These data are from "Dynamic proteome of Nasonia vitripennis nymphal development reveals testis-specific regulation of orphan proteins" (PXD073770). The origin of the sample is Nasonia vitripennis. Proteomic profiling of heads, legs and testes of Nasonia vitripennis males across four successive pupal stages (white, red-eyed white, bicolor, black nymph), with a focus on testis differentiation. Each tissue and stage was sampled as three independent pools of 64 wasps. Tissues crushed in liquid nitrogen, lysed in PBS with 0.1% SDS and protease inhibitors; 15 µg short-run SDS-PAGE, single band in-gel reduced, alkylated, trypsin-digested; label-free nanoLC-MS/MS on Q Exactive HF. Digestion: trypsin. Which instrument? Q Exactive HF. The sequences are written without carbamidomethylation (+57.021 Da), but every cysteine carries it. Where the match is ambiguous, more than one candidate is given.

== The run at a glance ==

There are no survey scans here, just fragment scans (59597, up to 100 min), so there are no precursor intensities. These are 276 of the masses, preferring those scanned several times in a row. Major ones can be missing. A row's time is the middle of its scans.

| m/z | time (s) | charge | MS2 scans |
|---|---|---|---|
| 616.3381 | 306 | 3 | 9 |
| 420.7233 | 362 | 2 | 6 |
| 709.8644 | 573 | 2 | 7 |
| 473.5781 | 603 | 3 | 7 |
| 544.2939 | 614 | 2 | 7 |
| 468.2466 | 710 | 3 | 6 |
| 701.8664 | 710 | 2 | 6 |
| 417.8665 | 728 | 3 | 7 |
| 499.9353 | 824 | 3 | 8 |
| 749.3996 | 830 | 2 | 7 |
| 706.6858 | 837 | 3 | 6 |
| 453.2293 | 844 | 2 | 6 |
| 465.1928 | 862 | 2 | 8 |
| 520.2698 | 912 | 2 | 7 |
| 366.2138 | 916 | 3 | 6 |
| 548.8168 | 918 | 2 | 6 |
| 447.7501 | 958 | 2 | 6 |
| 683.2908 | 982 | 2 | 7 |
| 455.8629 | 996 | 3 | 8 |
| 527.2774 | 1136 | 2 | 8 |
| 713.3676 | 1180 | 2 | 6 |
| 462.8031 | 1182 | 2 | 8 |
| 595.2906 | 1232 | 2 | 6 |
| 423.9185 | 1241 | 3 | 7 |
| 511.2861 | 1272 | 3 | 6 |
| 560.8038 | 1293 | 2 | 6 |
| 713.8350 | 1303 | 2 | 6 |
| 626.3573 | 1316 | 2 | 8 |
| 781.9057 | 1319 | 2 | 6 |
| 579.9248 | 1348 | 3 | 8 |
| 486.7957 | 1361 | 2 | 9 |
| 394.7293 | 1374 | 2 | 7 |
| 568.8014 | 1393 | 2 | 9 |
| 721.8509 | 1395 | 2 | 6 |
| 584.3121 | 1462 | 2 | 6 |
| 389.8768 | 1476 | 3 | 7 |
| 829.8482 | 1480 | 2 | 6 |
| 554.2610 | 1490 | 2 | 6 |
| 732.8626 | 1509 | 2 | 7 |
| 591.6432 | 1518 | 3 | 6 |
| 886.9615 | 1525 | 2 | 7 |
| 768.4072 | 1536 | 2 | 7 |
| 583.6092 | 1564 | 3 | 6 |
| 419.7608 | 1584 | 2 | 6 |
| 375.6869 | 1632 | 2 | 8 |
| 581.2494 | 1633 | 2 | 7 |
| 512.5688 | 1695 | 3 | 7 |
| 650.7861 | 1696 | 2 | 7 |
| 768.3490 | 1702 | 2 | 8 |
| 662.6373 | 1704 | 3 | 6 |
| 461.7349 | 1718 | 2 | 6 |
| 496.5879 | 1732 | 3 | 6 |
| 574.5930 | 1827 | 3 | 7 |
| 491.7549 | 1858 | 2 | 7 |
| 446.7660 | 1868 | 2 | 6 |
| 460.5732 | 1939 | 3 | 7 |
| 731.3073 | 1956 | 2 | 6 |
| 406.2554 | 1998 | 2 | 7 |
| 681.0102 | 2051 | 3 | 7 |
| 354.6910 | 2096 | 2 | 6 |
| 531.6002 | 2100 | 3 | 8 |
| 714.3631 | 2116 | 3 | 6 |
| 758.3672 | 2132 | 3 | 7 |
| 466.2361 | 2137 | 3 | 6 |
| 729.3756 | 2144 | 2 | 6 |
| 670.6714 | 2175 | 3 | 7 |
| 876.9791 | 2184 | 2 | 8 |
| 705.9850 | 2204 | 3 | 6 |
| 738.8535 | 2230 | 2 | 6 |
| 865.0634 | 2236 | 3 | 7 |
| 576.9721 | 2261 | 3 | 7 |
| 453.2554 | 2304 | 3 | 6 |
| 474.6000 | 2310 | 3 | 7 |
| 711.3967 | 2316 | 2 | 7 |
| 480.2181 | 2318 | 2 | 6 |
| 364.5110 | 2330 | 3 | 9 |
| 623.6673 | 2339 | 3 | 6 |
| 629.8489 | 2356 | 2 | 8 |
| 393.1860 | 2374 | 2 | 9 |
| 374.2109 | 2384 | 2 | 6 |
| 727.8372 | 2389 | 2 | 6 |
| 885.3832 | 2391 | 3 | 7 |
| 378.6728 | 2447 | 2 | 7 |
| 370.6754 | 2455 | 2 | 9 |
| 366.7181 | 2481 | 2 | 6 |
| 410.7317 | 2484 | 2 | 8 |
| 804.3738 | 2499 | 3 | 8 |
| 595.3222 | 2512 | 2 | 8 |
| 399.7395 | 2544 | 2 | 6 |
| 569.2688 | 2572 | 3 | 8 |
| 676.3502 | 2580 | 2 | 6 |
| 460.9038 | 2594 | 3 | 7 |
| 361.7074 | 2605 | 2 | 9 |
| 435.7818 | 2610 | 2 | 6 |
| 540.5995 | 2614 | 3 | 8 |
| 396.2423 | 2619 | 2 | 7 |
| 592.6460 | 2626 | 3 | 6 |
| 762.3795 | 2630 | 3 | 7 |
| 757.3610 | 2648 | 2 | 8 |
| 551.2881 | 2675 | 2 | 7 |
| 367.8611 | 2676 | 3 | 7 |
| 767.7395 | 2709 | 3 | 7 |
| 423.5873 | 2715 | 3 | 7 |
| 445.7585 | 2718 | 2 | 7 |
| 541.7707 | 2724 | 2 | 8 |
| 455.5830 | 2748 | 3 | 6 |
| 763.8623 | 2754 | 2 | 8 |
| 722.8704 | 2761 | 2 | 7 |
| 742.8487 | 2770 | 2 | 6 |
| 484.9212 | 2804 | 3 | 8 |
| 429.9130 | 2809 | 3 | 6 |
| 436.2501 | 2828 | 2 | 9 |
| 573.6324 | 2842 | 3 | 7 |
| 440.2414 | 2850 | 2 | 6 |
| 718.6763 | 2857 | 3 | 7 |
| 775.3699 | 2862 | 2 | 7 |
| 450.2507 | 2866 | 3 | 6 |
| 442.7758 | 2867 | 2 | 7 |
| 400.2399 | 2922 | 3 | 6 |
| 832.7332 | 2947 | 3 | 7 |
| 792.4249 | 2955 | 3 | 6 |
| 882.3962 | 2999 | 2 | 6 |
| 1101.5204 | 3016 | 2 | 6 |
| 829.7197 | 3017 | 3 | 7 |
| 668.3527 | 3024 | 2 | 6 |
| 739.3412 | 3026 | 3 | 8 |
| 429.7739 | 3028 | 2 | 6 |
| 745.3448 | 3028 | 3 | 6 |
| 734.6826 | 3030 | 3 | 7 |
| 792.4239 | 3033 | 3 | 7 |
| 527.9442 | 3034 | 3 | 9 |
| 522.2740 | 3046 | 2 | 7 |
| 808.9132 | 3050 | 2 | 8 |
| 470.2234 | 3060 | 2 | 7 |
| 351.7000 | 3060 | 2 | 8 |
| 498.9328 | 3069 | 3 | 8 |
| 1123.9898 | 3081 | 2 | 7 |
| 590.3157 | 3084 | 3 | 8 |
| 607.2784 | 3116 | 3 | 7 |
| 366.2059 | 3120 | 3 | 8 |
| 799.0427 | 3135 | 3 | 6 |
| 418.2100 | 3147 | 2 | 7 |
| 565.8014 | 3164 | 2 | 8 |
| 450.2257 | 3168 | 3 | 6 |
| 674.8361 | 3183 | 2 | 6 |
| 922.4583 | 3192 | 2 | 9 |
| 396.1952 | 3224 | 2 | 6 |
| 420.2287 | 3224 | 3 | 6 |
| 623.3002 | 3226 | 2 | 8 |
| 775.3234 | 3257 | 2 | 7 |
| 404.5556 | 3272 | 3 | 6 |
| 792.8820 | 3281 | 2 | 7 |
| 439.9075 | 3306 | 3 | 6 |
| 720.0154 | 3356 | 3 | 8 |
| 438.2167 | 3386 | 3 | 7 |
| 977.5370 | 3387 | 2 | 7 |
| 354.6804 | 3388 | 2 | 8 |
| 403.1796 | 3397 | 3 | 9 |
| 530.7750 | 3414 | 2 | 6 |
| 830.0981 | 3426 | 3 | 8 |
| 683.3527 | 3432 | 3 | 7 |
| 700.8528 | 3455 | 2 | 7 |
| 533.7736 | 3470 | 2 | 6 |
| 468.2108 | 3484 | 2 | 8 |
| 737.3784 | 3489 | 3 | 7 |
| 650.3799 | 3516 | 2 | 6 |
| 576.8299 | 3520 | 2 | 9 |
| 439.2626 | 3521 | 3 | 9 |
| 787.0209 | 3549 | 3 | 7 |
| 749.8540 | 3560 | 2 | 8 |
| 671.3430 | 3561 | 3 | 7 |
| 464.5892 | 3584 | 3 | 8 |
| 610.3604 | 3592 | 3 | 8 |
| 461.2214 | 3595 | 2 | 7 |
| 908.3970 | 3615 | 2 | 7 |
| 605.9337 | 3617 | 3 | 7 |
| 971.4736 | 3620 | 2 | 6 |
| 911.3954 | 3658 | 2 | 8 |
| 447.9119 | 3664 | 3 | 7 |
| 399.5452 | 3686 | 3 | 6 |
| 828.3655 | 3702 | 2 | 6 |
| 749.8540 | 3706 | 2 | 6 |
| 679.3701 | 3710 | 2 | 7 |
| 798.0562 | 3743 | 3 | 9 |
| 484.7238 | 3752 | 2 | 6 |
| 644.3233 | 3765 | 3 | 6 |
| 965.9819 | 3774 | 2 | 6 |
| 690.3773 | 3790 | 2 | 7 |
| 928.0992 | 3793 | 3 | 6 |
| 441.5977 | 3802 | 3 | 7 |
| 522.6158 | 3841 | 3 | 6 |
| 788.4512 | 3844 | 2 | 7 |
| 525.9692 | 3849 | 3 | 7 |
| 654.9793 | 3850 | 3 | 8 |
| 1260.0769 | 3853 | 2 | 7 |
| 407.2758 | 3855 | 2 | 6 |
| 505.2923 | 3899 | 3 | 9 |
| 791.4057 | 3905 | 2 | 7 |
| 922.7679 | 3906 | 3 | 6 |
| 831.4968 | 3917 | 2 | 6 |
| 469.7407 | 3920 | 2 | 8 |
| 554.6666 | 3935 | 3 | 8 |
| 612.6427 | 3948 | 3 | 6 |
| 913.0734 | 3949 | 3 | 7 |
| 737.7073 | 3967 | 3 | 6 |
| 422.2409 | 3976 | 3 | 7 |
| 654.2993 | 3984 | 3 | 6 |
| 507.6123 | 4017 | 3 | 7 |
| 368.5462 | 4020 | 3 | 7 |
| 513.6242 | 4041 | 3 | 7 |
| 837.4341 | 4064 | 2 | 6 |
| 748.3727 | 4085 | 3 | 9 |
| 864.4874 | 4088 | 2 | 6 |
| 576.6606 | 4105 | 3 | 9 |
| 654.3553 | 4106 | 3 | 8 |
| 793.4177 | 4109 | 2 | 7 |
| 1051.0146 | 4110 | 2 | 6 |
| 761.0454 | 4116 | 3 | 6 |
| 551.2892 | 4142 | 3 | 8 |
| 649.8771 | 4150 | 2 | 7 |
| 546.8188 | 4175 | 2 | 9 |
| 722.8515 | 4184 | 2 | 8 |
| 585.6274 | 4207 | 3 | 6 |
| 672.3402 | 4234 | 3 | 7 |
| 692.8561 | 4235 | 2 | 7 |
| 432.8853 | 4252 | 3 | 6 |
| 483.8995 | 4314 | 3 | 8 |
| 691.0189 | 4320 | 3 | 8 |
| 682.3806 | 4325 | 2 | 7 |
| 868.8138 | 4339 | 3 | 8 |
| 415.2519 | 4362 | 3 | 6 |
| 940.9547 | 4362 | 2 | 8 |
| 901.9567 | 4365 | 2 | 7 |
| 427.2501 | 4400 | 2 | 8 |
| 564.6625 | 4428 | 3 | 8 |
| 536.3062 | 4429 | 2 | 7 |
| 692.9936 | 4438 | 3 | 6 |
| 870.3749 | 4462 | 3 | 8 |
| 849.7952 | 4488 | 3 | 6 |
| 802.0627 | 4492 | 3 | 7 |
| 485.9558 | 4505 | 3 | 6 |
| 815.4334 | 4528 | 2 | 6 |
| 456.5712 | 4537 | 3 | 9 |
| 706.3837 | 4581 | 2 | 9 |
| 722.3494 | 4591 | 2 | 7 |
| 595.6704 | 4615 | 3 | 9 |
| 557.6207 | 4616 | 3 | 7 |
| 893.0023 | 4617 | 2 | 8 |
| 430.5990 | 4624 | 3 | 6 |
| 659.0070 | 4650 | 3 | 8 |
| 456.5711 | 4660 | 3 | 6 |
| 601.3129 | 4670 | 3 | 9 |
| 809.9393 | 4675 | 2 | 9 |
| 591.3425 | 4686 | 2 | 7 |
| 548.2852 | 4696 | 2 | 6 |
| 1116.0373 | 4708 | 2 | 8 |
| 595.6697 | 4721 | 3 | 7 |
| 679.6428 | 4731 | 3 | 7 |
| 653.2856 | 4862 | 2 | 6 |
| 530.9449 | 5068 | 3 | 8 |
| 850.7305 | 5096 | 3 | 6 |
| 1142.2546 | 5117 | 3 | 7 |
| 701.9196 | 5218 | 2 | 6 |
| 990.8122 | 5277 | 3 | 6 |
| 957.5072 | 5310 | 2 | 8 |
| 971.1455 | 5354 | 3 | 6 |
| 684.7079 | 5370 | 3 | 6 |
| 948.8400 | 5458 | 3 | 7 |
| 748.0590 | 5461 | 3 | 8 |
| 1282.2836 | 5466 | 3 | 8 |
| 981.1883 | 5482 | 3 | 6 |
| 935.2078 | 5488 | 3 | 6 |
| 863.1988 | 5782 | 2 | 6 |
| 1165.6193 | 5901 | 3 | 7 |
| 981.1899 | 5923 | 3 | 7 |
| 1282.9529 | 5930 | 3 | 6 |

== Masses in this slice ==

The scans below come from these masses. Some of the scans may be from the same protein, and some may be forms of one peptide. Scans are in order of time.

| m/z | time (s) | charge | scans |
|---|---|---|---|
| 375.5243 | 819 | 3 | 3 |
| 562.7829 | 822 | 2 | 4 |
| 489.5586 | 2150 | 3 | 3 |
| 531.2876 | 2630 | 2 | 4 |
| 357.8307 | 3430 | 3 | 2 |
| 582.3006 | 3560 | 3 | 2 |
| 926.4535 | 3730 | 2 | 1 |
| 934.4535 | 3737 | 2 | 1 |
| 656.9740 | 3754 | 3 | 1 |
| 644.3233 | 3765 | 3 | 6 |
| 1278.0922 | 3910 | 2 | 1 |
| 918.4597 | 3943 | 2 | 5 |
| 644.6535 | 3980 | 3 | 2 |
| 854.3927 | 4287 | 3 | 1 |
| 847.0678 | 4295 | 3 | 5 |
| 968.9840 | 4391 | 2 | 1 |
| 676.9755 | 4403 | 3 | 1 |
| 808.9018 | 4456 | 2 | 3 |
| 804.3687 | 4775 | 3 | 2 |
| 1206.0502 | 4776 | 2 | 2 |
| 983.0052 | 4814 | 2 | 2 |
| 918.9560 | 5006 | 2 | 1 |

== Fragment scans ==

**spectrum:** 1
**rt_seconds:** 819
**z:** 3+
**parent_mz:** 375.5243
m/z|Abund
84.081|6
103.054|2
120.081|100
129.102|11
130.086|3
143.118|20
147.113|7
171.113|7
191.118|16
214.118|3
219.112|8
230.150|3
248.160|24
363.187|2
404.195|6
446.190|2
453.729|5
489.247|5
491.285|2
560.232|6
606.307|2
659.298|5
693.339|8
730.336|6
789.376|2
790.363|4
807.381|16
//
Ions assigned: {"147.113": "y1", "248.160": "y2", "363.187": "y3", "491.285": "y4", "606.307": "y5", "693.339": "y6", "807.381": "y7", "404.195": "y7++", "453.729": "y8++", "489.247": "y9++", "219.112": "b2", "129.102": "y1-H2O", "130.086": "y1-NH3", "230.150": "y2-H2O", "789.376": "y7-H2O", "790.363": "y7-NH3", "191.118": "a2", "143.118": "int(AV-CO)", "171.113": "int(AV)", "214.118": "int(VN)", "446.190": "int(SDKD)", "84.081": "imm(K-NH3)", "120.081": "imm(F)"}
Possible identities:
#1 FAVNSDKDTK | 99%
From: Uncharacterized protein (A0A7M7IX93)

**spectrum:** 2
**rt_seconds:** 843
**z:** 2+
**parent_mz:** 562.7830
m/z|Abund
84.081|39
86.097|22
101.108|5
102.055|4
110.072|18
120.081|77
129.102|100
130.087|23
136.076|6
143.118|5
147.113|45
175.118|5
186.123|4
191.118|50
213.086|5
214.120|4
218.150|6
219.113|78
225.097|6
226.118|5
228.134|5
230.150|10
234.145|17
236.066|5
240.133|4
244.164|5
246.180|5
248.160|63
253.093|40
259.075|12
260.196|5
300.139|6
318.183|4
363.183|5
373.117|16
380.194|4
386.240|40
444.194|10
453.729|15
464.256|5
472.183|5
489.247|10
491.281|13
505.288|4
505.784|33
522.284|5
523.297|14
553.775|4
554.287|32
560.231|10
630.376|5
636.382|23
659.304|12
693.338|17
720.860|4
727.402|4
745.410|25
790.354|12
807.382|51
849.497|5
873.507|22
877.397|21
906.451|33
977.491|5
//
Same neutral mass as scan 1, at another charge and at about the same time. The peaks in common include scan 1's y1, y2, y3, y4, y6, y7, y8++ and y9++.
Ions assigned: {"147.113": "y1", "248.160": "y2", "363.183": "y3", "491.281": "y4", "693.338": "y6", "807.382": "y7", "906.451": "y8", "453.729": "y8++", "977.491": "y9", "489.247": "y9++", "219.113": "b2", "318.183": "b3", "877.397": "b8", "129.102": "y1-H2O", "130.087": "y1-NH3", "230.150": "y2-H2O", "790.354": "y7-NH3", "191.118": "a2", "553.775": "prec-H2O++", "186.123": "int(VN-CO)", "214.120": "int(VN)", "84.081": "imm(K-NH3)", "101.108": "imm(K)", "120.081": "imm(F)"}
Possible identities:
#1 FAVNSDKDTK | 99%
From: Uncharacterized protein (A0A7M7IX93)
Further peaks fit a co-eluting peptide: EM[Oxidation]NVIHPAAK/2 at m/z 563.29, with y2 218.150, y4 386.240, y5 523.297, y6 636.382, y8 849.497

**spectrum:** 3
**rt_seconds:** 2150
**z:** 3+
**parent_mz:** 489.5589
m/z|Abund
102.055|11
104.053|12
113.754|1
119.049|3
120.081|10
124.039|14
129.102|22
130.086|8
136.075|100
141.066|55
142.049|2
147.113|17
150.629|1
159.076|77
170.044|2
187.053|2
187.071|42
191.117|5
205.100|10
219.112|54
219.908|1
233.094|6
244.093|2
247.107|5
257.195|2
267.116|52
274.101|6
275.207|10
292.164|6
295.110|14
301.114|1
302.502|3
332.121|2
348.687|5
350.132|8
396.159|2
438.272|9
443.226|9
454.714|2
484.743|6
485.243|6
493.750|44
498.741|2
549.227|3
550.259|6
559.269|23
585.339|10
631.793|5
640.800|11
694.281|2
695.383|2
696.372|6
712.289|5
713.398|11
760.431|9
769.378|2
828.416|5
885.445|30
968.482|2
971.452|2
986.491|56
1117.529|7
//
Ions assigned: {"147.113": "y1", "275.207": "y2", "438.272": "y3", "585.339": "y4", "713.398": "y5", "828.416": "y6", "885.445": "y7", "443.226": "y7++", "986.491": "y8", "493.750": "y8++", "1117.529": "y9", "559.269": "y9++", "640.800": "y10++", "187.071": "b2", "350.132": "b3", "129.102": "y1-H2O", "130.086": "y1-NH3", "257.195": "y2-H2O", "696.372": "y5-NH3", "348.687": "y5-NH3++", "968.482": "y8-H2O", "484.743": "y8-H2O++", "550.259": "y9-H2O++", "631.793": "y10-H2O++", "332.121": "b3-H2O", "159.076": "a2", "205.100": "int(MT-CO)", "233.094": "int(MT)", "244.093": "int(DQ)", "267.116": "int(YM-CO)", "274.101": "int(TGD)", "292.164": "int(YK)", "295.110": "int(YM)", "301.114": "int(GDQ)", "396.159": "int(YMT)", "102.055": "imm(E)", "104.053": "imm(M)", "120.081": "imm(F)", "136.075": "imm(Y)", "485.243": "y8-H2O++ iso1"}
Possible identities:
#1 GEYMTGDQFYKK | 99%
From: Uncharacterized protein (A0A7M7IX93)

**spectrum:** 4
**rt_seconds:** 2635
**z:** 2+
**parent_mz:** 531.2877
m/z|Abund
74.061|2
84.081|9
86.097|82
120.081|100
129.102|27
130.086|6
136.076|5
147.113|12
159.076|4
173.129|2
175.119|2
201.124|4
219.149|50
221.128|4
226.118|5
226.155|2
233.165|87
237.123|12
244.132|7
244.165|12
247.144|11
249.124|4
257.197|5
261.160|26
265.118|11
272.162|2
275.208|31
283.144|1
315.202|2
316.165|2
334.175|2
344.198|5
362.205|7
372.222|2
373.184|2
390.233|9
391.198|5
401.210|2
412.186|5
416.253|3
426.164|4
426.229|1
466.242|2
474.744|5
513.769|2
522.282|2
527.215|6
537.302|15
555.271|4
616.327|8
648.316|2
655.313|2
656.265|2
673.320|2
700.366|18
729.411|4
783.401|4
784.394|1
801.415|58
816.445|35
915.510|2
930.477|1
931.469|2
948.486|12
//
Ions assigned: {"147.113": "y1", "275.208": "y2", "390.233": "y3", "537.302": "y4", "700.366": "y5", "801.415": "y6", "401.210": "y6++", "948.486": "y7", "474.744": "y7++", "261.160": "b2", "362.205": "b3", "129.102": "y1-H2O", "130.086": "y1-NH3", "257.197": "y2-H2O", "372.222": "y3-H2O", "783.401": "y6-H2O", "784.394": "y6-NH3", "930.477": "y7-H2O", "344.198": "b3-H2O", "233.165": "a2", "522.282": "prec-H2O++", "221.128": "int(FT-CO)", "237.123": "int(TY-CO)", "249.124": "int(FT)", "265.118": "int(TY)", "391.198": "int(FDK)", "412.186": "int(FTY)", "426.164": "int(YFD)", "527.215": "int(TYFD)", "74.061": "imm(T)", "84.081": "imm(K-NH3)", "86.097": "imm(L/I)", "120.081": "imm(F)", "136.076": "imm(Y)"}
Possible identities:
#1 LFTYFDKK | 99%
From: Uncharacterized protein (A0A7M7IX93)

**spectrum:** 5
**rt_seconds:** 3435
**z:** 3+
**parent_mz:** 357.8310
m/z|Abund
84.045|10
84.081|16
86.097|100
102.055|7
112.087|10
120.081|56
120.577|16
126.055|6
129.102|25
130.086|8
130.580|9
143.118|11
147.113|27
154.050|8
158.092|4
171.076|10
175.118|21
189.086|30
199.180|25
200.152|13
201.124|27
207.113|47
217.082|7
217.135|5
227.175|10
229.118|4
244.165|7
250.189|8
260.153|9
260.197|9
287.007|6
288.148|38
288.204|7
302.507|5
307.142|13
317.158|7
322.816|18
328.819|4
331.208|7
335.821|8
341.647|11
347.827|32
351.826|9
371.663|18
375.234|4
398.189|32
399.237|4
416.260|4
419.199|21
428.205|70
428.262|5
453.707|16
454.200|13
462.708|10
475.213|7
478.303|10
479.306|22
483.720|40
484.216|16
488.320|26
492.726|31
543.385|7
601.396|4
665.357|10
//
Ions assigned: {"175.118": "y1", "331.208": "y3", "428.262": "y4", "371.663": "y6++", "428.205": "y7++", "492.726": "y8++", "328.819": "y8+++", "217.082": "b2", "158.092": "y1-NH3", "419.199": "y7-H2O++", "483.720": "y8-H2O++", "484.216": "y8-NH3++", "189.086": "a2", "351.826": "prec-H2O+++", "84.045": "imm(E-H2O)", "86.097": "imm(L/I)", "102.055": "imm(E)", "112.087": "imm(R-NH3)", "120.081": "imm(F)"}
Possible identities:
#1 SELEFPGVR, carrying a calcium ion in place of two protons (+37.947 Da) at an undetermined site | 90%
From: Uncharacterized protein (A0A7M7IX93)

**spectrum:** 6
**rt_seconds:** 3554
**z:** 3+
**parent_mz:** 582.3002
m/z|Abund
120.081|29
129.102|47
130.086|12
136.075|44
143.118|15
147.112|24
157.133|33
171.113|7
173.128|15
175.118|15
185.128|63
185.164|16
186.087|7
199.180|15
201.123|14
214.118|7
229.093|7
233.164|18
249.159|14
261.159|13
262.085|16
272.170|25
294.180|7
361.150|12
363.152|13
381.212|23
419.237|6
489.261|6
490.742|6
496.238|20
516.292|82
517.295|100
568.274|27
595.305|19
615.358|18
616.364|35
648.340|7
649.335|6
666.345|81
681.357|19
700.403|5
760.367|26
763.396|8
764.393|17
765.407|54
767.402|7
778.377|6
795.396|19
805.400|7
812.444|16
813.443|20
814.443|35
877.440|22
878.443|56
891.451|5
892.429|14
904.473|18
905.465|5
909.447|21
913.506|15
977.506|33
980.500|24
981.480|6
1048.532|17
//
Ions assigned: {"147.112": "y1", "294.180": "y2", "381.212": "y3", "496.238": "y4", "595.305": "y5", "666.345": "y6", "765.407": "y7", "568.274": "b4", "681.357": "b5", "795.396": "b6", "909.447": "b7", "490.742": "b8++", "129.102": "y1-H2O", "130.086": "y1-NH3", "778.377": "b6-NH3", "767.402": "a6", "120.081": "imm(F)", "136.075": "imm(Y)"}
Possible identities:
#1 KEYFINNAVAVDSFK | 99%
From: Uncharacterized protein (A0A7M7IX93)

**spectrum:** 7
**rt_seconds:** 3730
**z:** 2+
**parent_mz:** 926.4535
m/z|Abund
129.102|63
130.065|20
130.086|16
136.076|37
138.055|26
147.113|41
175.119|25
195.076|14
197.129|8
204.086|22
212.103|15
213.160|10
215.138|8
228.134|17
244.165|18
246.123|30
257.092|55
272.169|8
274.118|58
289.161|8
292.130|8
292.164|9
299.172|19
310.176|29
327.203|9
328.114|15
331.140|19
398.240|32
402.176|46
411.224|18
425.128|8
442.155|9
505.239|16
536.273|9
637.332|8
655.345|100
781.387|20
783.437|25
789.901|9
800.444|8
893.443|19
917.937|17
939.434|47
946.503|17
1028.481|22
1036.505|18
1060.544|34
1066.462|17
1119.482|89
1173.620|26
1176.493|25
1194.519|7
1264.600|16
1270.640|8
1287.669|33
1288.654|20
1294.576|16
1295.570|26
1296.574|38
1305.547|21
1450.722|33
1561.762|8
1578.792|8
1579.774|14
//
Ions assigned: {"147.113": "y1", "310.176": "y2", "411.224": "y3", "655.345": "y5", "783.437": "y6", "946.503": "y7", "1060.544": "y8", "1173.620": "y9", "1287.669": "y10", "1450.722": "y11", "1578.792": "y12", "789.901": "y12++", "274.118": "b2", "402.176": "b3", "129.102": "y1-H2O", "130.086": "y1-NH3", "292.164": "y2-H2O", "637.332": "y5-H2O", "1270.640": "y10-NH3", "1561.762": "y12-NH3", "781.387": "y12-NH3++", "246.123": "a2", "917.937": "prec-NH3++", "228.134": "int(NL)", "292.130": "int(QY)", "331.140": "int(W[Oxidation]Q)", "505.239": "int(YNLN)", "136.076": "imm(Y)"}
Possible identities:
#1 AW[Oxidation]QYNLNYKPFTYK | 75%
From: Uncharacterized protein (A0A7M7IX93), if the peptide is right

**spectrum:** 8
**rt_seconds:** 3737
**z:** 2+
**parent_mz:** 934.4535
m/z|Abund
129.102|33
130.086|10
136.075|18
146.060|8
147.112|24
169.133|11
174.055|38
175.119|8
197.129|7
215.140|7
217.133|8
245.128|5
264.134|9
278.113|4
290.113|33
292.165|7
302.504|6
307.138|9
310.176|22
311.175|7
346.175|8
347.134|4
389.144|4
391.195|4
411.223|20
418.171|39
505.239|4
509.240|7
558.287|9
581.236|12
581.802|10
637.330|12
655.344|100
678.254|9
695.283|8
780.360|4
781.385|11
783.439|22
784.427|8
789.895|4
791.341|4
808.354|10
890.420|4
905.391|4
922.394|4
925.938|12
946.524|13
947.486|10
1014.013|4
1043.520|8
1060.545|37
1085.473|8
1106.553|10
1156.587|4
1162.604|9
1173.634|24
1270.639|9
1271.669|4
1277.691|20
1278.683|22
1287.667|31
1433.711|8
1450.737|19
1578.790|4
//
Ions assigned: {"147.112": "y1", "310.176": "y2", "411.223": "y3", "558.287": "y4", "655.344": "y5", "783.439": "y6", "1060.545": "y8", "1173.634": "y9", "1287.667": "y10", "1450.737": "y11", "1578.790": "y12", "789.895": "y12++", "290.113": "b2", "418.171": "b3", "581.236": "b4", "695.283": "b5", "808.354": "b6", "922.394": "b7", "1085.473": "b8", "129.102": "y1-H2O", "130.086": "y1-NH3", "292.165": "y2-H2O", "637.330": "y5-H2O", "1043.520": "y8-NH3", "1156.587": "y9-NH3", "1270.639": "y10-NH3", "1433.711": "y11-NH3", "781.385": "y12-NH3++", "890.420": "y13-NH3++", "678.254": "b5-NH3", "791.341": "b6-NH3", "780.360": "a6", "925.938": "prec-NH3++", "217.133": "int(PF-CO)", "245.128": "int(PF)", "278.113": "int(YN)", "346.175": "int(PFT)", "347.134": "int(W[Dioxidation]Q)", "391.195": "int(YNL)", "505.239": "int(YNLN)", "509.240": "int(PFTY)", "136.075": "imm(Y)"}
Possible identities:
#1 AW[Dioxidation]QYNLNYKPFTYK | 90%
From: Uncharacterized protein (A0A7M7IX93)

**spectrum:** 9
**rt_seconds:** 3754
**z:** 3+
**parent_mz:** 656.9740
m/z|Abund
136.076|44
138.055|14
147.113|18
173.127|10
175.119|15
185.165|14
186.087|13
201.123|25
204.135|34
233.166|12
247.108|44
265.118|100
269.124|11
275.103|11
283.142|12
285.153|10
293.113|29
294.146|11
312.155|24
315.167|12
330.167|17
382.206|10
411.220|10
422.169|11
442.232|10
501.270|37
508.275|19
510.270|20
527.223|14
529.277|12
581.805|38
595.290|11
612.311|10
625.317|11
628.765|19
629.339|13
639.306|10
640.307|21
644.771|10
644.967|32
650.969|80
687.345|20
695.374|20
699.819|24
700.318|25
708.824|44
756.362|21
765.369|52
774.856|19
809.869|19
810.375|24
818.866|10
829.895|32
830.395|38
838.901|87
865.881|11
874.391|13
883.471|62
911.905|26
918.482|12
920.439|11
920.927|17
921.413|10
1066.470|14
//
Ions assigned: {"147.113": "y1", "204.135": "y2", "695.374": "y6", "708.824": "y13++", "765.369": "y14++", "838.901": "y15++", "920.439": "y16++", "293.113": "b2", "818.866": "b14++", "911.905": "b16++", "315.167": "y3-H2O", "699.819": "y13-H2O++", "700.318": "y13-NH3++", "756.362": "y14-H2O++", "829.895": "y15-H2O++", "830.395": "y15-NH3++", "275.103": "b2-H2O", "422.169": "b3-H2O", "809.869": "b14-H2O++", "874.391": "b15-H2O++", "265.118": "a2", "650.969": "prec-H2O+++", "186.087": "int(NA)", "285.153": "int(NAV)", "136.076": "imm(Y)", "810.375": "b14-H2O++ iso1"}
Possible identities:
#1 EYFINNAVAVDSFKEGK and a potassium ion in place of a proton (+37.956 Da), position not fixed by the fragments | 90%
From: Uncharacterized protein (A0A7M7IX93)

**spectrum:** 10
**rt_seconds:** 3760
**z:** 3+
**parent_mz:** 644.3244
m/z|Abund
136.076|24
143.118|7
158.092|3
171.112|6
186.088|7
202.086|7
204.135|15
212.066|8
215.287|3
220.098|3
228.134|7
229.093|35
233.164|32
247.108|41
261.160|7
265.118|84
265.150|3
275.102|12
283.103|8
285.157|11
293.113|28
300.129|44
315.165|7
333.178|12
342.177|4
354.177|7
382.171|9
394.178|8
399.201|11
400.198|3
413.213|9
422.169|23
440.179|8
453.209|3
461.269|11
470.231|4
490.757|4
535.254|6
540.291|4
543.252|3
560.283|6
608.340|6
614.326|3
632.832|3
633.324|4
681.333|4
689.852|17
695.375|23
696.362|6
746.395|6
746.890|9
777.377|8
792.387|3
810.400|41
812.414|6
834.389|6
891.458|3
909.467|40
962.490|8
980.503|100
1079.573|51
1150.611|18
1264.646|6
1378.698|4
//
Compared with scan 9, the neutral mass is about 37.95 Da lighter. Recurring here: that scan's b2, y2 and y6. Shifted by that mass, divided by the ion's charge: that scan's y13++ to 689.852, y14++ to 746.395.
Ions assigned: {"204.135": "y2", "333.178": "y3", "461.269": "y4", "608.340": "y5", "695.375": "y6", "810.400": "y7", "909.467": "y8", "980.503": "y9", "490.757": "y9++", "1079.573": "y10", "540.291": "y10++", "1150.611": "y11", "1264.646": "y12", "632.832": "y12++", "1378.698": "y13", "689.852": "y13++", "746.395": "y14++", "293.113": "b2", "440.179": "b3", "315.165": "y3-H2O", "792.387": "y7-H2O", "891.458": "y8-H2O", "962.490": "y9-H2O", "681.333": "y13-NH3++", "275.102": "b2-H2O", "422.169": "b3-H2O", "535.254": "b4-H2O", "265.118": "a2", "143.118": "int(AV-CO)", "158.092": "int(NA-CO)", "171.112": "int(AV)", "186.088": "int(NA)", "228.134": "int(IN)", "229.093": "int(NN)", "233.164": "int(FI-CO)", "261.160": "int(FI)", "285.157": "int(NAV)", "300.129": "int(NNA)", "342.177": "int(INN)", "399.201": "int(NNAV)", "413.213": "int(INNA)", "136.076": "imm(Y)"}
Possible identities:
#1 EYFINNAVAVDSFKEGK | 99%
From: Uncharacterized protein (A0A7M7IX93)

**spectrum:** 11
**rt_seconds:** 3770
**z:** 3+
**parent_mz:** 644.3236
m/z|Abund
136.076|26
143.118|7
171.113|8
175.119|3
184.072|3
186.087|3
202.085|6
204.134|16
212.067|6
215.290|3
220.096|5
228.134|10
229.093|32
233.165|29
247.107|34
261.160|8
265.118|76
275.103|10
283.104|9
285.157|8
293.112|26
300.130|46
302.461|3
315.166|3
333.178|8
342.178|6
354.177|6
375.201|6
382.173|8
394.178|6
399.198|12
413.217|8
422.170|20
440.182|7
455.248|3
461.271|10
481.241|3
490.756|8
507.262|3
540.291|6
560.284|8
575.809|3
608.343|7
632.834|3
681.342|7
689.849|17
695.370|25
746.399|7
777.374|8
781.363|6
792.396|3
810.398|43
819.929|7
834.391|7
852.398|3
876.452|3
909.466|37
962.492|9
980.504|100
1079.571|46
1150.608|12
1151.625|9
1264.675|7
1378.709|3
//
Same precursor as scan 10 and at about the same time. Recurring here: that scan's y9++, y10, y10++, y11, y12++, y13, y13++ and y14++.
Ions assigned: {"204.134": "y2", "333.178": "y3", "461.271": "y4", "608.343": "y5", "695.370": "y6", "810.398": "y7", "909.466": "y8", "980.504": "y9", "490.756": "y9++", "1079.571": "y10", "540.291": "y10++", "1150.608": "y11", "575.809": "y11++", "1264.675": "y12", "632.834": "y12++", "1378.709": "y13", "689.849": "y13++", "746.399": "y14++", "819.929": "y15++", "293.112": "b2", "440.182": "b3", "781.363": "b6", "852.398": "b7", "315.166": "y3-H2O", "792.396": "y7-H2O", "962.492": "y9-H2O", "681.342": "y13-NH3++", "275.103": "b2-H2O", "422.170": "b3-H2O", "834.391": "b7-H2O", "265.118": "a2", "143.118": "int(AV-CO)", "171.113": "int(AV)", "186.087": "int(NA)", "228.134": "int(IN)", "229.093": "int(NN)", "233.165": "int(FI-CO)", "261.160": "int(FI)", "285.157": "int(NAV)", "300.130": "int(NNA)", "342.178": "int(INN)", "375.201": "int(FIN)", "399.198": "int(NNAV)", "413.217": "int(INNA)", "136.076": "imm(Y)"}
Possible identities:
#1 EYFINNAVAVDSFKEGK | 99%
From: Uncharacterized protein (A0A7M7IX93)

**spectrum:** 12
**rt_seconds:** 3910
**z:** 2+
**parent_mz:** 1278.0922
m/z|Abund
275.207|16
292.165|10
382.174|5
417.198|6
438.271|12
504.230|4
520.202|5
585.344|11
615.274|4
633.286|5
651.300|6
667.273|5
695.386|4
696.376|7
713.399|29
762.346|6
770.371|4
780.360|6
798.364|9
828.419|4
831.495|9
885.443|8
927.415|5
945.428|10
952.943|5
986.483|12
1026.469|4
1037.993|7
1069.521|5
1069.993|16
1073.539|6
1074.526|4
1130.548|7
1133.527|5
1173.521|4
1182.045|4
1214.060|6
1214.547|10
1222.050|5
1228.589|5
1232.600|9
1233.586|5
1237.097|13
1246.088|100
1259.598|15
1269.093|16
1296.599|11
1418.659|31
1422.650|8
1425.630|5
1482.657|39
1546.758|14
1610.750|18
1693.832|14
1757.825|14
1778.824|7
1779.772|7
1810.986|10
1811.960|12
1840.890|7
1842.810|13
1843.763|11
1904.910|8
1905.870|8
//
Compared with scan 3, this peptide measures about 1088.51 Da heavier. Shared peaks include that scan's y2, y3, y4, y5, y6, y7 and y8.
Ions assigned: {"275.207": "y2", "438.271": "y3", "585.344": "y4", "713.399": "y5", "828.419": "y6", "885.443": "y7", "986.483": "y8", "1133.527": "y9", "1296.599": "y10", "1425.630": "y11", "1482.657": "y12", "1610.750": "y13", "1757.825": "y14", "1904.910": "y15", "952.943": "y15++", "1026.469": "y16++", "1069.993": "y17++", "417.198": "b4", "504.230": "b5", "651.300": "b6", "798.364": "b7", "945.428": "b8", "1073.539": "b9", "1130.548": "b10", "1259.598": "b11", "1422.650": "b12", "1842.810": "b16", "696.376": "y5-NH3", "1232.600": "y10-CH4SO", "1418.659": "y12-CH4SO", "1546.758": "y13-CH4SO", "1840.890": "y15-CH4SO", "1037.993": "y17-CH4SO++", "633.286": "b6-H2O", "780.360": "b7-H2O", "927.415": "b8-H2O", "770.371": "a7", "1246.088": "prec-CH4SO++", "1269.093": "prec-H2O++", "292.165": "int(YK)", "382.174": "int(SFF)"}
Possible identities:
#1 LSTDSFFFKGEYM[Oxidation]TGDQFYKK | 99%
From: Uncharacterized protein (A0A7M7IX93)

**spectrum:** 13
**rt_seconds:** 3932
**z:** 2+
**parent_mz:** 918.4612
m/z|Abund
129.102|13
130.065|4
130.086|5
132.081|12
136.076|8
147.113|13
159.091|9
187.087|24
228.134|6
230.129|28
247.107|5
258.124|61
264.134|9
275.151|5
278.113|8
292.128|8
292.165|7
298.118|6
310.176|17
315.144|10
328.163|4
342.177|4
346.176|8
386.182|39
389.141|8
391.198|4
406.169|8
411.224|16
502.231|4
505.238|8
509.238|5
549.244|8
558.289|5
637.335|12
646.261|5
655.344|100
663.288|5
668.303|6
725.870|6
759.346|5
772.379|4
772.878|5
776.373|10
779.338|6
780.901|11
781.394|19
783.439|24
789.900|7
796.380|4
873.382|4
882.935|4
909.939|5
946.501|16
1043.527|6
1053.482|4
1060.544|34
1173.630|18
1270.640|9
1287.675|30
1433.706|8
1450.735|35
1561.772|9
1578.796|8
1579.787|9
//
Compared with scan 8, this peptide measures about 31.98 Da lighter. The peaks in common include scan 8's y5, y6, y8, y9, y10, y11, y12 and y12++. Moved by the same mass: that scan's b2 to 258.124, b3 to 386.182, b4 to 549.244, b5 to 663.288, b6 to 776.373.
Ions assigned: {"147.113": "y1", "310.176": "y2", "411.224": "y3", "558.289": "y4", "655.344": "y5", "783.439": "y6", "946.501": "y7", "1060.544": "y8", "1173.630": "y9", "1287.675": "y10", "1450.735": "y11", "725.870": "y11++", "1578.796": "y12", "789.900": "y12++", "882.935": "y13++", "258.124": "b2", "386.182": "b3", "549.244": "b4", "663.288": "b5", "776.373": "b6", "1053.482": "b8", "129.102": "y1-H2O", "130.086": "y1-NH3", "292.165": "y2-H2O", "637.335": "y5-H2O", "1043.527": "y8-NH3", "1270.640": "y10-NH3", "1433.706": "y11-NH3", "1561.772": "y12-NH3", "780.901": "y12-H2O++", "781.394": "y12-NH3++", "646.261": "b5-NH3", "759.346": "b6-NH3", "873.382": "b7-NH3", "230.129": "a2", "909.939": "prec-NH3++", "228.134": "int(NL)", "264.134": "int(QY-CO)", "278.113": "int(YN)", "292.128": "int(QY)", "315.144": "int(WQ)", "328.163": "int(PFT-H2O)", "342.177": "int(NLN)", "346.176": "int(PFT)", "391.198": "int(YNL)", "406.169": "int(QYN)", "505.238": "int(YNLN)", "509.238": "int(PFTY)", "136.076": "imm(Y)", "159.091": "imm(W)", "1579.787": "y12 iso1"}
Possible identities:
#1 AWQYNLNYKPFTYK | 99%
From: Uncharacterized protein (A0A7M7IX93)

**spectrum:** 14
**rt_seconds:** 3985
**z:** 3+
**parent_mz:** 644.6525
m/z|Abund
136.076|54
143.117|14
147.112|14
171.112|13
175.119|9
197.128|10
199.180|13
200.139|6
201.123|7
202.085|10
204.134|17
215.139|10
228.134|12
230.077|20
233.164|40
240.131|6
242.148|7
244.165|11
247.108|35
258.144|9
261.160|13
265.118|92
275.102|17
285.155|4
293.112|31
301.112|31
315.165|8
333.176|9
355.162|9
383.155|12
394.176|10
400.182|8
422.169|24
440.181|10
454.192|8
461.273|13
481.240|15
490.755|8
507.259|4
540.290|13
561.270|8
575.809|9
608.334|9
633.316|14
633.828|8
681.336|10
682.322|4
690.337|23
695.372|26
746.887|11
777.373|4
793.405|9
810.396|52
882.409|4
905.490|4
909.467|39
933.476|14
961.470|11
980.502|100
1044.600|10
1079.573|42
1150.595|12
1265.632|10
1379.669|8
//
Compared with scan 10, the neutral mass is about 0.98 Da heavier. The peaks in common include that scan's y6, y7, y8, y9, y9++, y10, y10++ and y11. Moved by the same mass, divided by the ion's charge: that scan's y12 to 1265.632, y12++ to 633.316, y13 to 1379.669, y13++ to 690.337, y14++ to 746.887.
Ions assigned: {"147.112": "y1", "204.134": "y2", "333.176": "y3", "461.273": "y4", "608.334": "y5", "695.372": "y6", "810.396": "y7", "909.467": "y8", "980.502": "y9", "490.755": "y9++", "1079.573": "y10", "540.290": "y10++", "1150.595": "y11", "575.809": "y11++", "1265.632": "y12", "633.316": "y12++", "1379.669": "y13", "690.337": "y13++", "746.887": "y14++", "293.112": "b2", "440.181": "b3", "315.165": "y3-H2O", "681.336": "y13-H2O++", "275.102": "b2-H2O", "422.169": "b3-H2O", "265.118": "a2", "143.117": "int(AV-CO)", "171.112": "int(AV)", "200.139": "int(IN-CO)", "228.134": "int(IN)", "230.077": "int(NN[Deamidated])", "233.164": "int(FI-CO)", "242.148": "int(AVA)", "258.144": "int(KE)", "261.160": "int(FI)", "301.112": "int(NN[Deamidated]A)", "400.182": "int(NN[Deamidated]AV)", "136.076": "imm(Y)"}
Possible identities:
#1 EYFINN[Deamidated]AVAVDSFKEGK | 95%
From: Uncharacterized protein (A0A7M7IX93)

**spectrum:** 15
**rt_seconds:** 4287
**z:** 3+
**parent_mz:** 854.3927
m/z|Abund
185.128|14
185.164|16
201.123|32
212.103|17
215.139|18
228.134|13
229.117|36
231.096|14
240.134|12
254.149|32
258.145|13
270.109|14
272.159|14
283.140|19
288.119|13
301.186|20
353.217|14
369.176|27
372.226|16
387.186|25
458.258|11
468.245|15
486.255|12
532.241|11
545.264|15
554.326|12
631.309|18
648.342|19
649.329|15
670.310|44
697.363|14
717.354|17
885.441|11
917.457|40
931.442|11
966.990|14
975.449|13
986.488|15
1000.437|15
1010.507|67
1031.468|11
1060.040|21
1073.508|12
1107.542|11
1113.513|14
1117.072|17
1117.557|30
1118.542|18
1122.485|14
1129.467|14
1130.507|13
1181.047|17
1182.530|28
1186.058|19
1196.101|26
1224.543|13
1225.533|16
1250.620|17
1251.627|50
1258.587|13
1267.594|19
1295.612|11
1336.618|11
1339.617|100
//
Ions assigned: {"885.441": "y7", "986.488": "y8", "1130.507": "y18++", "1181.047": "y19++", "1224.543": "y20++", "201.123": "b2"}
Possible identities:
#1 LSTDSFFFKGEYMTGDQFYKK and a sodium ion in place of a proton (+21.982 Da), position not fixed by the fragments | 40%
From: Uncharacterized protein (A0A7M7IX93), if the peptide is right

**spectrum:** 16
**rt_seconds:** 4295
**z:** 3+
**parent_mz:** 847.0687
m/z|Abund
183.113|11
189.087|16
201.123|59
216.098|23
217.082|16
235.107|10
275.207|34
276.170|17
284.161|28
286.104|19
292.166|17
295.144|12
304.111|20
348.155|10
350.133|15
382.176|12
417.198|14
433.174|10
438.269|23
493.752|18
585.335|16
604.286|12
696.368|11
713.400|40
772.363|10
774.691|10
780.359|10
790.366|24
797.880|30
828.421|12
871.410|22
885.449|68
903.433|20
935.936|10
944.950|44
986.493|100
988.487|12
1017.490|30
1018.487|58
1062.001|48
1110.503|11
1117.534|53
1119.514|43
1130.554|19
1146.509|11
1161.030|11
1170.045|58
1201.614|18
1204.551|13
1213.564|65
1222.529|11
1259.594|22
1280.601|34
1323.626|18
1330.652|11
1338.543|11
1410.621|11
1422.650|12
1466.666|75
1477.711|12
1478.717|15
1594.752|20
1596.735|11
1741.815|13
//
Against scan 12, the neutral mass is about 15.99 Da lighter. Recurring here: scan 12's b12, y2, y3, y4, y5, y6, y7 and y8. Moved by the same mass: scan 12's y9 to 1117.534, y10 to 1280.601, y12 to 1466.666, y13 to 1594.752, y14 to 1741.815.
Ions assigned: {"275.207": "y2", "438.269": "y3", "585.335": "y4", "713.400": "y5", "828.421": "y6", "885.449": "y7", "986.493": "y8", "493.752": "y8++", "1117.534": "y9", "1280.601": "y10", "1466.666": "y12", "1594.752": "y13", "797.880": "y13++", "1741.815": "y14", "871.410": "y14++", "944.950": "y15++", "1018.487": "y16++", "1062.001": "y17++", "1119.514": "y18++", "1170.045": "y19++", "1213.564": "y20++", "201.123": "b2", "417.198": "b4", "1130.554": "b10", "1259.594": "b11", "1422.650": "b12", "696.368": "y5-NH3", "935.936": "y15-H2O++", "1110.503": "y18-H2O++", "1161.030": "y19-H2O++", "1204.551": "y20-H2O++", "183.113": "b2-H2O", "284.161": "b3-H2O", "780.359": "b7-H2O", "189.087": "int(ST)", "217.082": "int(TD)", "235.107": "int(SF)", "276.170": "int(FK)", "286.104": "int(STD-H2O)", "292.166": "int(YK)", "295.144": "int(FF)", "304.111": "int(STD)", "350.133": "int(DSF)", "382.176": "int(SFF)"}
Possible identities:
#1 LSTDSFFFKGEYMTGDQFYKK | 99%
From: Uncharacterized protein (A0A7M7IX93)

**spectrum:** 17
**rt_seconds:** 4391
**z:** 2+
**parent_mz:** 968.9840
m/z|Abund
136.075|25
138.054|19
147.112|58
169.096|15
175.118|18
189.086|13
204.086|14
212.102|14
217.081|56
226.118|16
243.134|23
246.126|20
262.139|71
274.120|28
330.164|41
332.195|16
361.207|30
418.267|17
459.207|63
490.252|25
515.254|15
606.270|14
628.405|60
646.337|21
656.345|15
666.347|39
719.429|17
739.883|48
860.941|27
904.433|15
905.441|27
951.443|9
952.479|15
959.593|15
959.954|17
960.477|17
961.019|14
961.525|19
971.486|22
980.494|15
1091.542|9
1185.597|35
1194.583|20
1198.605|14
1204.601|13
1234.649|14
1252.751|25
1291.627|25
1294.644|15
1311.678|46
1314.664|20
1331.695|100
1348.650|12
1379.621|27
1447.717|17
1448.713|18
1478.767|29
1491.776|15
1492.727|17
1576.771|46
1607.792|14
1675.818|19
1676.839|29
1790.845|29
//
Ions assigned: {"147.112": "y1", "262.139": "y2", "361.207": "y3", "490.252": "y4", "646.337": "y6", "1234.649": "y11", "1331.695": "y12", "666.347": "y12++", "1478.767": "y13", "739.883": "y13++", "1607.792": "y14", "860.941": "y15++", "217.081": "b2", "330.164": "b3", "459.207": "b4", "606.270": "b5", "1291.627": "b11", "1348.650": "b12", "1447.717": "b13", "1576.771": "b14", "1675.818": "b15", "1790.845": "b16", "904.433": "y8-H2O", "1314.664": "y12-NH3", "189.086": "a2", "960.477": "prec-NH3++", "243.134": "int(EL)", "1448.713": "b13 iso1"}
Possible identities:
#1 SELEFPGVRFEGVEVDK | 99%
From: Uncharacterized protein (A0A7M7IX93)

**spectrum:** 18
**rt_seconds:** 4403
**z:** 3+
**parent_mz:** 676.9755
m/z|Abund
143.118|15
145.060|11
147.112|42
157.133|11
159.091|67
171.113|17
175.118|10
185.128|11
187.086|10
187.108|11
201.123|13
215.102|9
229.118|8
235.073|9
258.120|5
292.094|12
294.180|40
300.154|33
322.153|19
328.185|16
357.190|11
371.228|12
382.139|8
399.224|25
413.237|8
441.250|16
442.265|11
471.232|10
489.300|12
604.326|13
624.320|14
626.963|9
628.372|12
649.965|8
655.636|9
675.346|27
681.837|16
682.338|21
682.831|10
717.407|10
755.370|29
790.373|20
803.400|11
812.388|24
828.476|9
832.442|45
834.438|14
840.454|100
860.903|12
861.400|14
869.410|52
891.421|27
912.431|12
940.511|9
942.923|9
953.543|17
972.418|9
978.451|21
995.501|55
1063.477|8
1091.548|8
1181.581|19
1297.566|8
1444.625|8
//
Ions assigned: {"147.112": "y1", "294.180": "y2", "441.250": "y3", "675.346": "y5", "790.373": "y6", "891.421": "y7", "978.451": "y8", "1091.548": "y9", "624.320": "y10++", "681.837": "y11++", "755.370": "y12++", "812.388": "y13++", "869.410": "y14++", "942.923": "y15++", "145.060": "b2", "292.094": "b3", "860.903": "y14-NH3++", "655.636": "prec-CH4SO+++", "682.338": "y11++ iso1", "861.400": "y14-NH3++ iso1"}
Possible identities:
#1 SGM[Oxidation]NNFDRLSTDSFFFK | 99%
From: Uncharacterized protein (A0A7M7IX93)
Further peaks fit a co-eluting peptide: VAWYDIDTLQK/2 at m/z 676.35, with b2 171.113, b3 357.190, y4 489.300, y5 604.326, y6 717.407, y7 832.442, y8 995.501, y9 1181.581

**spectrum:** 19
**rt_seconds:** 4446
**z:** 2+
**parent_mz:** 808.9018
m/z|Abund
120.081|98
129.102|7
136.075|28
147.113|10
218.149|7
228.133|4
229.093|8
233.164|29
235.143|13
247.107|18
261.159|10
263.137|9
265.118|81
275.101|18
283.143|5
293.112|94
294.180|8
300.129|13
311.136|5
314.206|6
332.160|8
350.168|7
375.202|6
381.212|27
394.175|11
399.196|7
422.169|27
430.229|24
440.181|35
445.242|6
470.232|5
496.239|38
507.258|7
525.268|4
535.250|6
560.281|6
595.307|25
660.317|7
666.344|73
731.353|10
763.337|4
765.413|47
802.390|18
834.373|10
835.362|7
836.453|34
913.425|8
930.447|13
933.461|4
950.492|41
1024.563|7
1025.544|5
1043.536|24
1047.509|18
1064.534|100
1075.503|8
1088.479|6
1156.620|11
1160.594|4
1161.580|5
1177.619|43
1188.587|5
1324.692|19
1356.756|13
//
Relative to scan 6, this peptide measures about 128.09 Da lighter. The peaks in common include that scan's y1, y2, y3, y4, y5, y6 and y7. Moved by the same mass: scan 6's b4 to 440.181 (b3 here).
Ions assigned: {"147.113": "y1", "294.180": "y2", "381.212": "y3", "496.239": "y4", "595.307": "y5", "666.344": "y6", "765.413": "y7", "836.453": "y8", "950.492": "y9", "1064.534": "y10", "1177.619": "y11", "1324.692": "y12", "293.112": "b2", "440.181": "b3", "129.102": "y1-H2O", "1047.509": "y10-NH3", "1160.594": "y11-NH3", "275.101": "b2-H2O", "422.169": "b3-H2O", "535.250": "b4-H2O", "763.337": "b6-H2O", "834.373": "b7-H2O", "835.362": "b7-NH3", "265.118": "a2", "228.133": "int(IN)", "229.093": "int(NN)", "233.164": "int(FI-CO)", "261.159": "int(FI)", "283.143": "int(YF-CO)", "300.129": "int(NNA)", "311.136": "int(YF)", "375.202": "int(FIN)", "399.196": "int(NNAV)", "120.081": "imm(F)", "136.075": "imm(Y)"}
Possible identities:
#1 EYFINNAVAVDSFK | 99%
From: Uncharacterized protein (A0A7M7IX93)

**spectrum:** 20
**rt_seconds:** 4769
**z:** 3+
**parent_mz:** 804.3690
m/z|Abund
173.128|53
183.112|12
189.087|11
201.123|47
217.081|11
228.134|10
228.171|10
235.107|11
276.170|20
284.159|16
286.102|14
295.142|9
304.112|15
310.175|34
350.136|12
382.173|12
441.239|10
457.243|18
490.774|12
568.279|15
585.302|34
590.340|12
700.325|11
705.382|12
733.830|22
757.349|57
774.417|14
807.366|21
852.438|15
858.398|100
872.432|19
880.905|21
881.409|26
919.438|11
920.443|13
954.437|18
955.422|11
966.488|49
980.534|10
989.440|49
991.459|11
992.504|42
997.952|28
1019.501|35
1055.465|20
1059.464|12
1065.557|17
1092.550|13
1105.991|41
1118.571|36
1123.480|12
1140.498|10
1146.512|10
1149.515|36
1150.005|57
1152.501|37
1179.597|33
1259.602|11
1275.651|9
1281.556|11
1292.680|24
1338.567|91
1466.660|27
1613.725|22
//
Against scan 16, the neutral mass is about 128.10 Da lighter. The peaks in common include that scan's b2 and b11. Shifted by that mass: scan 16's y3 to 310.175 (y2 here), y4 to 457.243 (y3 here), y5 to 585.302 (y4 here), y6 to 700.325 (y5 here), y7 to 757.349 (y6 here).
Ions assigned: {"310.175": "y2", "457.243": "y3", "585.302": "y4", "700.325": "y5", "757.349": "y6", "858.398": "y7", "989.440": "y8", "1152.501": "y9", "1281.556": "y10", "1338.567": "y11", "1466.660": "y12", "733.830": "y12++", "1613.725": "y13", "807.366": "y13++", "880.905": "y14++", "954.437": "y15++", "997.952": "y16++", "1055.465": "y17++", "1105.991": "y18++", "1149.515": "y19++", "201.123": "b2", "1259.602": "b11", "568.279": "y4-NH3", "1140.498": "y19-H2O++", "183.112": "b2-H2O", "284.159": "b3-H2O", "173.128": "a2", "189.087": "int(ST)", "217.081": "int(TD)", "235.107": "int(SF)", "276.170": "int(FK)", "286.102": "int(STD-H2O)", "295.142": "int(FF)", "304.112": "int(STD)", "350.136": "int(DSF)", "382.173": "int(SFF)", "881.409": "y14++ iso1"}
Possible identities:
#1 LSTDSFFFKGEYMTGDQFYK | 99%
From: Uncharacterized protein (A0A7M7IX93)
Further peaks fit a co-eluting peptide: VKLDSVDDFVLNVNFDSDKLK/3 at m/z 804.09, with b2 228.171, y6 705.382, b8 872.432, y8 966.488, b9 1019.501, y9 1065.557, b10 1118.571, y10 1179.597, y11 1292.680

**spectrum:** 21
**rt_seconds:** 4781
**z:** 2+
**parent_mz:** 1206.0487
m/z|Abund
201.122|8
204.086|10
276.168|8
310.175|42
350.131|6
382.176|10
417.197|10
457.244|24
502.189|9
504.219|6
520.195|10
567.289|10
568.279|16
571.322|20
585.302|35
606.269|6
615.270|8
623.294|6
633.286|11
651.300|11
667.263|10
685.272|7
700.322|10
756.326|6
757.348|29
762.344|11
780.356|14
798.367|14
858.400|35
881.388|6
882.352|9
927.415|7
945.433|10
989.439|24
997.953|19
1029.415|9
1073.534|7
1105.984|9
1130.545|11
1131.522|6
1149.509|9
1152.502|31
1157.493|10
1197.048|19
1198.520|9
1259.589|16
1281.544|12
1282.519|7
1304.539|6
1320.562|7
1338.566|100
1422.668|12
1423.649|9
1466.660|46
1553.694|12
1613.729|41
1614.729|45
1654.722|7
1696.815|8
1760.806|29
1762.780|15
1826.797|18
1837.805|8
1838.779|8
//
The same neutral mass as scan 20, at another charge and at about the same time. The peaks in common include that scan's y9, y10, y11, y12, y13, y16++, y18++ and y19++.
Ions assigned: {"310.175": "y2", "457.244": "y3", "585.302": "y4", "700.322": "y5", "757.348": "y6", "858.400": "y7", "989.439": "y8", "1152.502": "y9", "1281.544": "y10", "1338.566": "y11", "1466.660": "y12", "1613.729": "y13", "1760.806": "y14", "997.953": "y16++", "1105.984": "y18++", "1149.509": "y19++", "201.122": "b2", "417.197": "b4", "651.300": "b6", "798.367": "b7", "945.433": "b8", "1073.534": "b9", "1130.545": "b10", "1259.589": "b11", "1422.668": "b12", "1553.694": "b13", "1826.797": "b16", "567.289": "y4-H2O", "568.279": "y4-NH3", "1320.562": "y11-H2O", "633.286": "b6-H2O", "780.356": "b7-H2O", "927.415": "b8-H2O", "1197.048": "prec-H2O++", "382.176": "int(SFF)", "1614.729": "y13 iso1"}
Possible identities:
#1 LSTDSFFFKGEYMTGDQFYK | 99%
From: Uncharacterized protein (A0A7M7IX93)

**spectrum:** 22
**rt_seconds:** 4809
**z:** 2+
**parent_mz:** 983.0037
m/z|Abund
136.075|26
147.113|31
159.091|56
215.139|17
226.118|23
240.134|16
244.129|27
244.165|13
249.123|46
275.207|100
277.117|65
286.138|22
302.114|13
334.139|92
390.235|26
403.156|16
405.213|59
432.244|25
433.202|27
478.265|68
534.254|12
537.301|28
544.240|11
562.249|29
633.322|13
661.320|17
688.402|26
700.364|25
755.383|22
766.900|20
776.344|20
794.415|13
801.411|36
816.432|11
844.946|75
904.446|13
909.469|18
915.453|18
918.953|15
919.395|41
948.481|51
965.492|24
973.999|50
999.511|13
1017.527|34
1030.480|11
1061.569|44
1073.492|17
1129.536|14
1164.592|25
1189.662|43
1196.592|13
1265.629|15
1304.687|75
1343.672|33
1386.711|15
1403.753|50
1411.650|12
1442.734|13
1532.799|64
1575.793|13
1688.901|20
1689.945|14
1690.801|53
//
Relative to scan 4, this peptide measures about 903.43 Da heavier. Shared peaks include that scan's y1, y2, y3, y4, y5, y6 and y7. Moved by the same mass: scan 4's b2 to 1164.592 (b10 here), b3 to 1265.629 (b11 here).
Ions assigned: {"147.113": "y1", "275.207": "y2", "390.235": "y3", "537.301": "y4", "700.364": "y5", "801.411": "y6", "948.481": "y7", "1061.569": "y8", "1189.662": "y9", "1304.687": "y10", "1403.753": "y11", "1532.799": "y12", "766.900": "y12++", "816.432": "y13++", "1688.901": "y14", "844.946": "y14++", "909.469": "y15++", "277.117": "b2", "334.139": "b3", "433.202": "b4", "562.249": "b5", "661.320": "b6", "776.344": "b7", "904.446": "b8", "1017.527": "b9", "1164.592": "b10", "1265.629": "b11", "633.322": "b11++", "1690.801": "b14", "1386.711": "y11-NH3", "544.240": "b5-H2O", "999.511": "b9-H2O", "249.123": "a2", "405.213": "a4", "534.254": "a5", "973.999": "prec-H2O++", "244.129": "int(DK)", "286.138": "int(EGV)", "136.075": "imm(Y)"}
Possible identities:
#1 FEGVEVDKLFTYFDKK | 99%
From: Uncharacterized protein (A0A7M7IX93)
Further peaks fit a co-eluting peptide: LTWDASQGEAGEMEVFEQNHPIPFSK/3 at m/z 983.12, with b2 215.139, y4 478.265, y6 688.402, y11 1343.672, y12 1442.734

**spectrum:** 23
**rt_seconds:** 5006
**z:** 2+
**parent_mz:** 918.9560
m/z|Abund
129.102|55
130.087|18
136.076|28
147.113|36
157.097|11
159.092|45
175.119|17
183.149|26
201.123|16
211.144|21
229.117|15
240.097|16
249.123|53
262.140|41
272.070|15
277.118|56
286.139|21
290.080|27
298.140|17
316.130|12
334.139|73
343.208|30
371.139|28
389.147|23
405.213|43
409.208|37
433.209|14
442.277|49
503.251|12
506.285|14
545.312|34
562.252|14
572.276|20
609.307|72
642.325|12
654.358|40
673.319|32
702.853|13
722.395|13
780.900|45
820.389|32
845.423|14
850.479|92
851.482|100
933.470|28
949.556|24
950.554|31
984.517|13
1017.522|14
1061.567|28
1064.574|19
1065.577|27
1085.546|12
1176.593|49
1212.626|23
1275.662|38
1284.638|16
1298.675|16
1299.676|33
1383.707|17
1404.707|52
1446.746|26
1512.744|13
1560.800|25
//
Against scan 22, this peptide measures about 128.10 Da lighter. Recurring here: scan 22's b2, b3, b4, b5, b9 and y1. Moved by the same mass: that scan's y3 to 262.140 (y2 here), y4 to 409.208 (y3 here), y5 to 572.276 (y4 here), y6 to 673.319 (y5 here), y7 to 820.389 (y6 here).
Ions assigned: {"147.113": "y1", "262.140": "y2", "409.208": "y3", "572.276": "y4", "673.319": "y5", "820.389": "y6", "933.470": "y7", "1061.567": "y8", "1176.593": "y9", "1275.662": "y10", "1404.707": "y11", "702.853": "y11++", "1560.800": "y13", "780.900": "y13++", "845.423": "y14++", "277.118": "b2", "334.139": "b3", "433.209": "b4", "562.252": "b5", "1017.522": "b9", "129.102": "y1-H2O", "130.087": "y1-NH3", "316.130": "b3-H2O", "249.123": "a2", "405.213": "a4", "157.097": "int(GV)", "201.123": "int(VE-CO)", "229.117": "int(VE)", "286.139": "int(EGV)", "136.076": "imm(Y)"}
Possible identities:
#1 FEGVEVDKLFTYFDK | 99%
From: Uncharacterized protein (A0A7M7IX93)

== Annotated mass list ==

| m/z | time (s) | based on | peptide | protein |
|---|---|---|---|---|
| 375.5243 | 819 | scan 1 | FAVNSDKDTK | Uncharacterized protein (A0A7M7IX93) |
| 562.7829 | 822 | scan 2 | FAVNSDKDTK | Uncharacterized protein (A0A7M7IX93) |
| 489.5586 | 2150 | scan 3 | GEYMTGDQFYKK | Uncharacterized protein (A0A7M7IX93) |
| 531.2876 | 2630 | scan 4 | LFTYFDKK | Uncharacterized protein (A0A7M7IX93) |
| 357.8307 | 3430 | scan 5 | SELEFPGVR with a calcium ion in place of two protons (+37.947 Da); the site is not settled | Uncharacterized protein (A0A7M7IX93) |
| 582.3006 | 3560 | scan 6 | KEYFINNAVAVDSFK | Uncharacterized protein (A0A7M7IX93) |
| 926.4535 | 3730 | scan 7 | AW[Oxidation]QYNLNYKPFTYK (uncertain) | Uncharacterized protein (A0A7M7IX93), if the peptide is right |
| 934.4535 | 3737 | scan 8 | AW[Dioxidation]QYNLNYKPFTYK | Uncharacterized protein (A0A7M7IX93) |
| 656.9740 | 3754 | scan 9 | EYFINNAVAVDSFKEGK with a potassium ion in place of a proton (+37.956 Da) (unlocalised) | Uncharacterized protein (A0A7M7IX93) |
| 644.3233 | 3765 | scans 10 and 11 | EYFINNAVAVDSFKEGK | Uncharacterized protein (A0A7M7IX93) |
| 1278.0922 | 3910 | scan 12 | LSTDSFFFKGEYM[Oxidation]TGDQFYKK | Uncharacterized protein (A0A7M7IX93) |
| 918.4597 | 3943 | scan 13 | AWQYNLNYKPFTYK | Uncharacterized protein (A0A7M7IX93) |
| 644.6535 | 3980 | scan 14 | EYFINN[Deamidated]AVAVDSFKEGK | Uncharacterized protein (A0A7M7IX93) |
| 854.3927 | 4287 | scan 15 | LSTDSFFFKGEYMTGDQFYKK plus a sodium ion in place of a proton (+21.982 Da), site not determined (only a guess) | Uncharacterized protein (A0A7M7IX93), if the peptide is right |
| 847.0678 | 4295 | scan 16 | LSTDSFFFKGEYMTGDQFYKK | Uncharacterized protein (A0A7M7IX93) |
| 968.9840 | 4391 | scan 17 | SELEFPGVRFEGVEVDK | Uncharacterized protein (A0A7M7IX93) |
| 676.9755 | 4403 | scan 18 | SGM[Oxidation]NNFDRLSTDSFFFK | Uncharacterized protein (A0A7M7IX93) |
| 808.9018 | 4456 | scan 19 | EYFINNAVAVDSFK | Uncharacterized protein (A0A7M7IX93) |
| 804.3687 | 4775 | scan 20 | LSTDSFFFKGEYMTGDQFYK | Uncharacterized protein (A0A7M7IX93) |
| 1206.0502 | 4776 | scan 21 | LSTDSFFFKGEYMTGDQFYK | Uncharacterized protein (A0A7M7IX93) |
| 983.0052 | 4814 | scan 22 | FEGVEVDKLFTYFDKK | Uncharacterized protein (A0A7M7IX93) |
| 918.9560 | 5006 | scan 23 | FEGVEVDKLFTYFDK | Uncharacterized protein (A0A7M7IX93) |

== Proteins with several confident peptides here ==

- Scans 1, 2, 3, 4, 5, 6, 8, 9, 10, 11, 12, 13, 14, 16, 17, 18, 19, 20, 21, 22 and 23: 14 peptides of Uncharacterized protein (A0A7M7IX93). These scans cover residues 454-495, 501-524 and 565-593 of its 698 residues. Scans 7 and 15 may belong here too.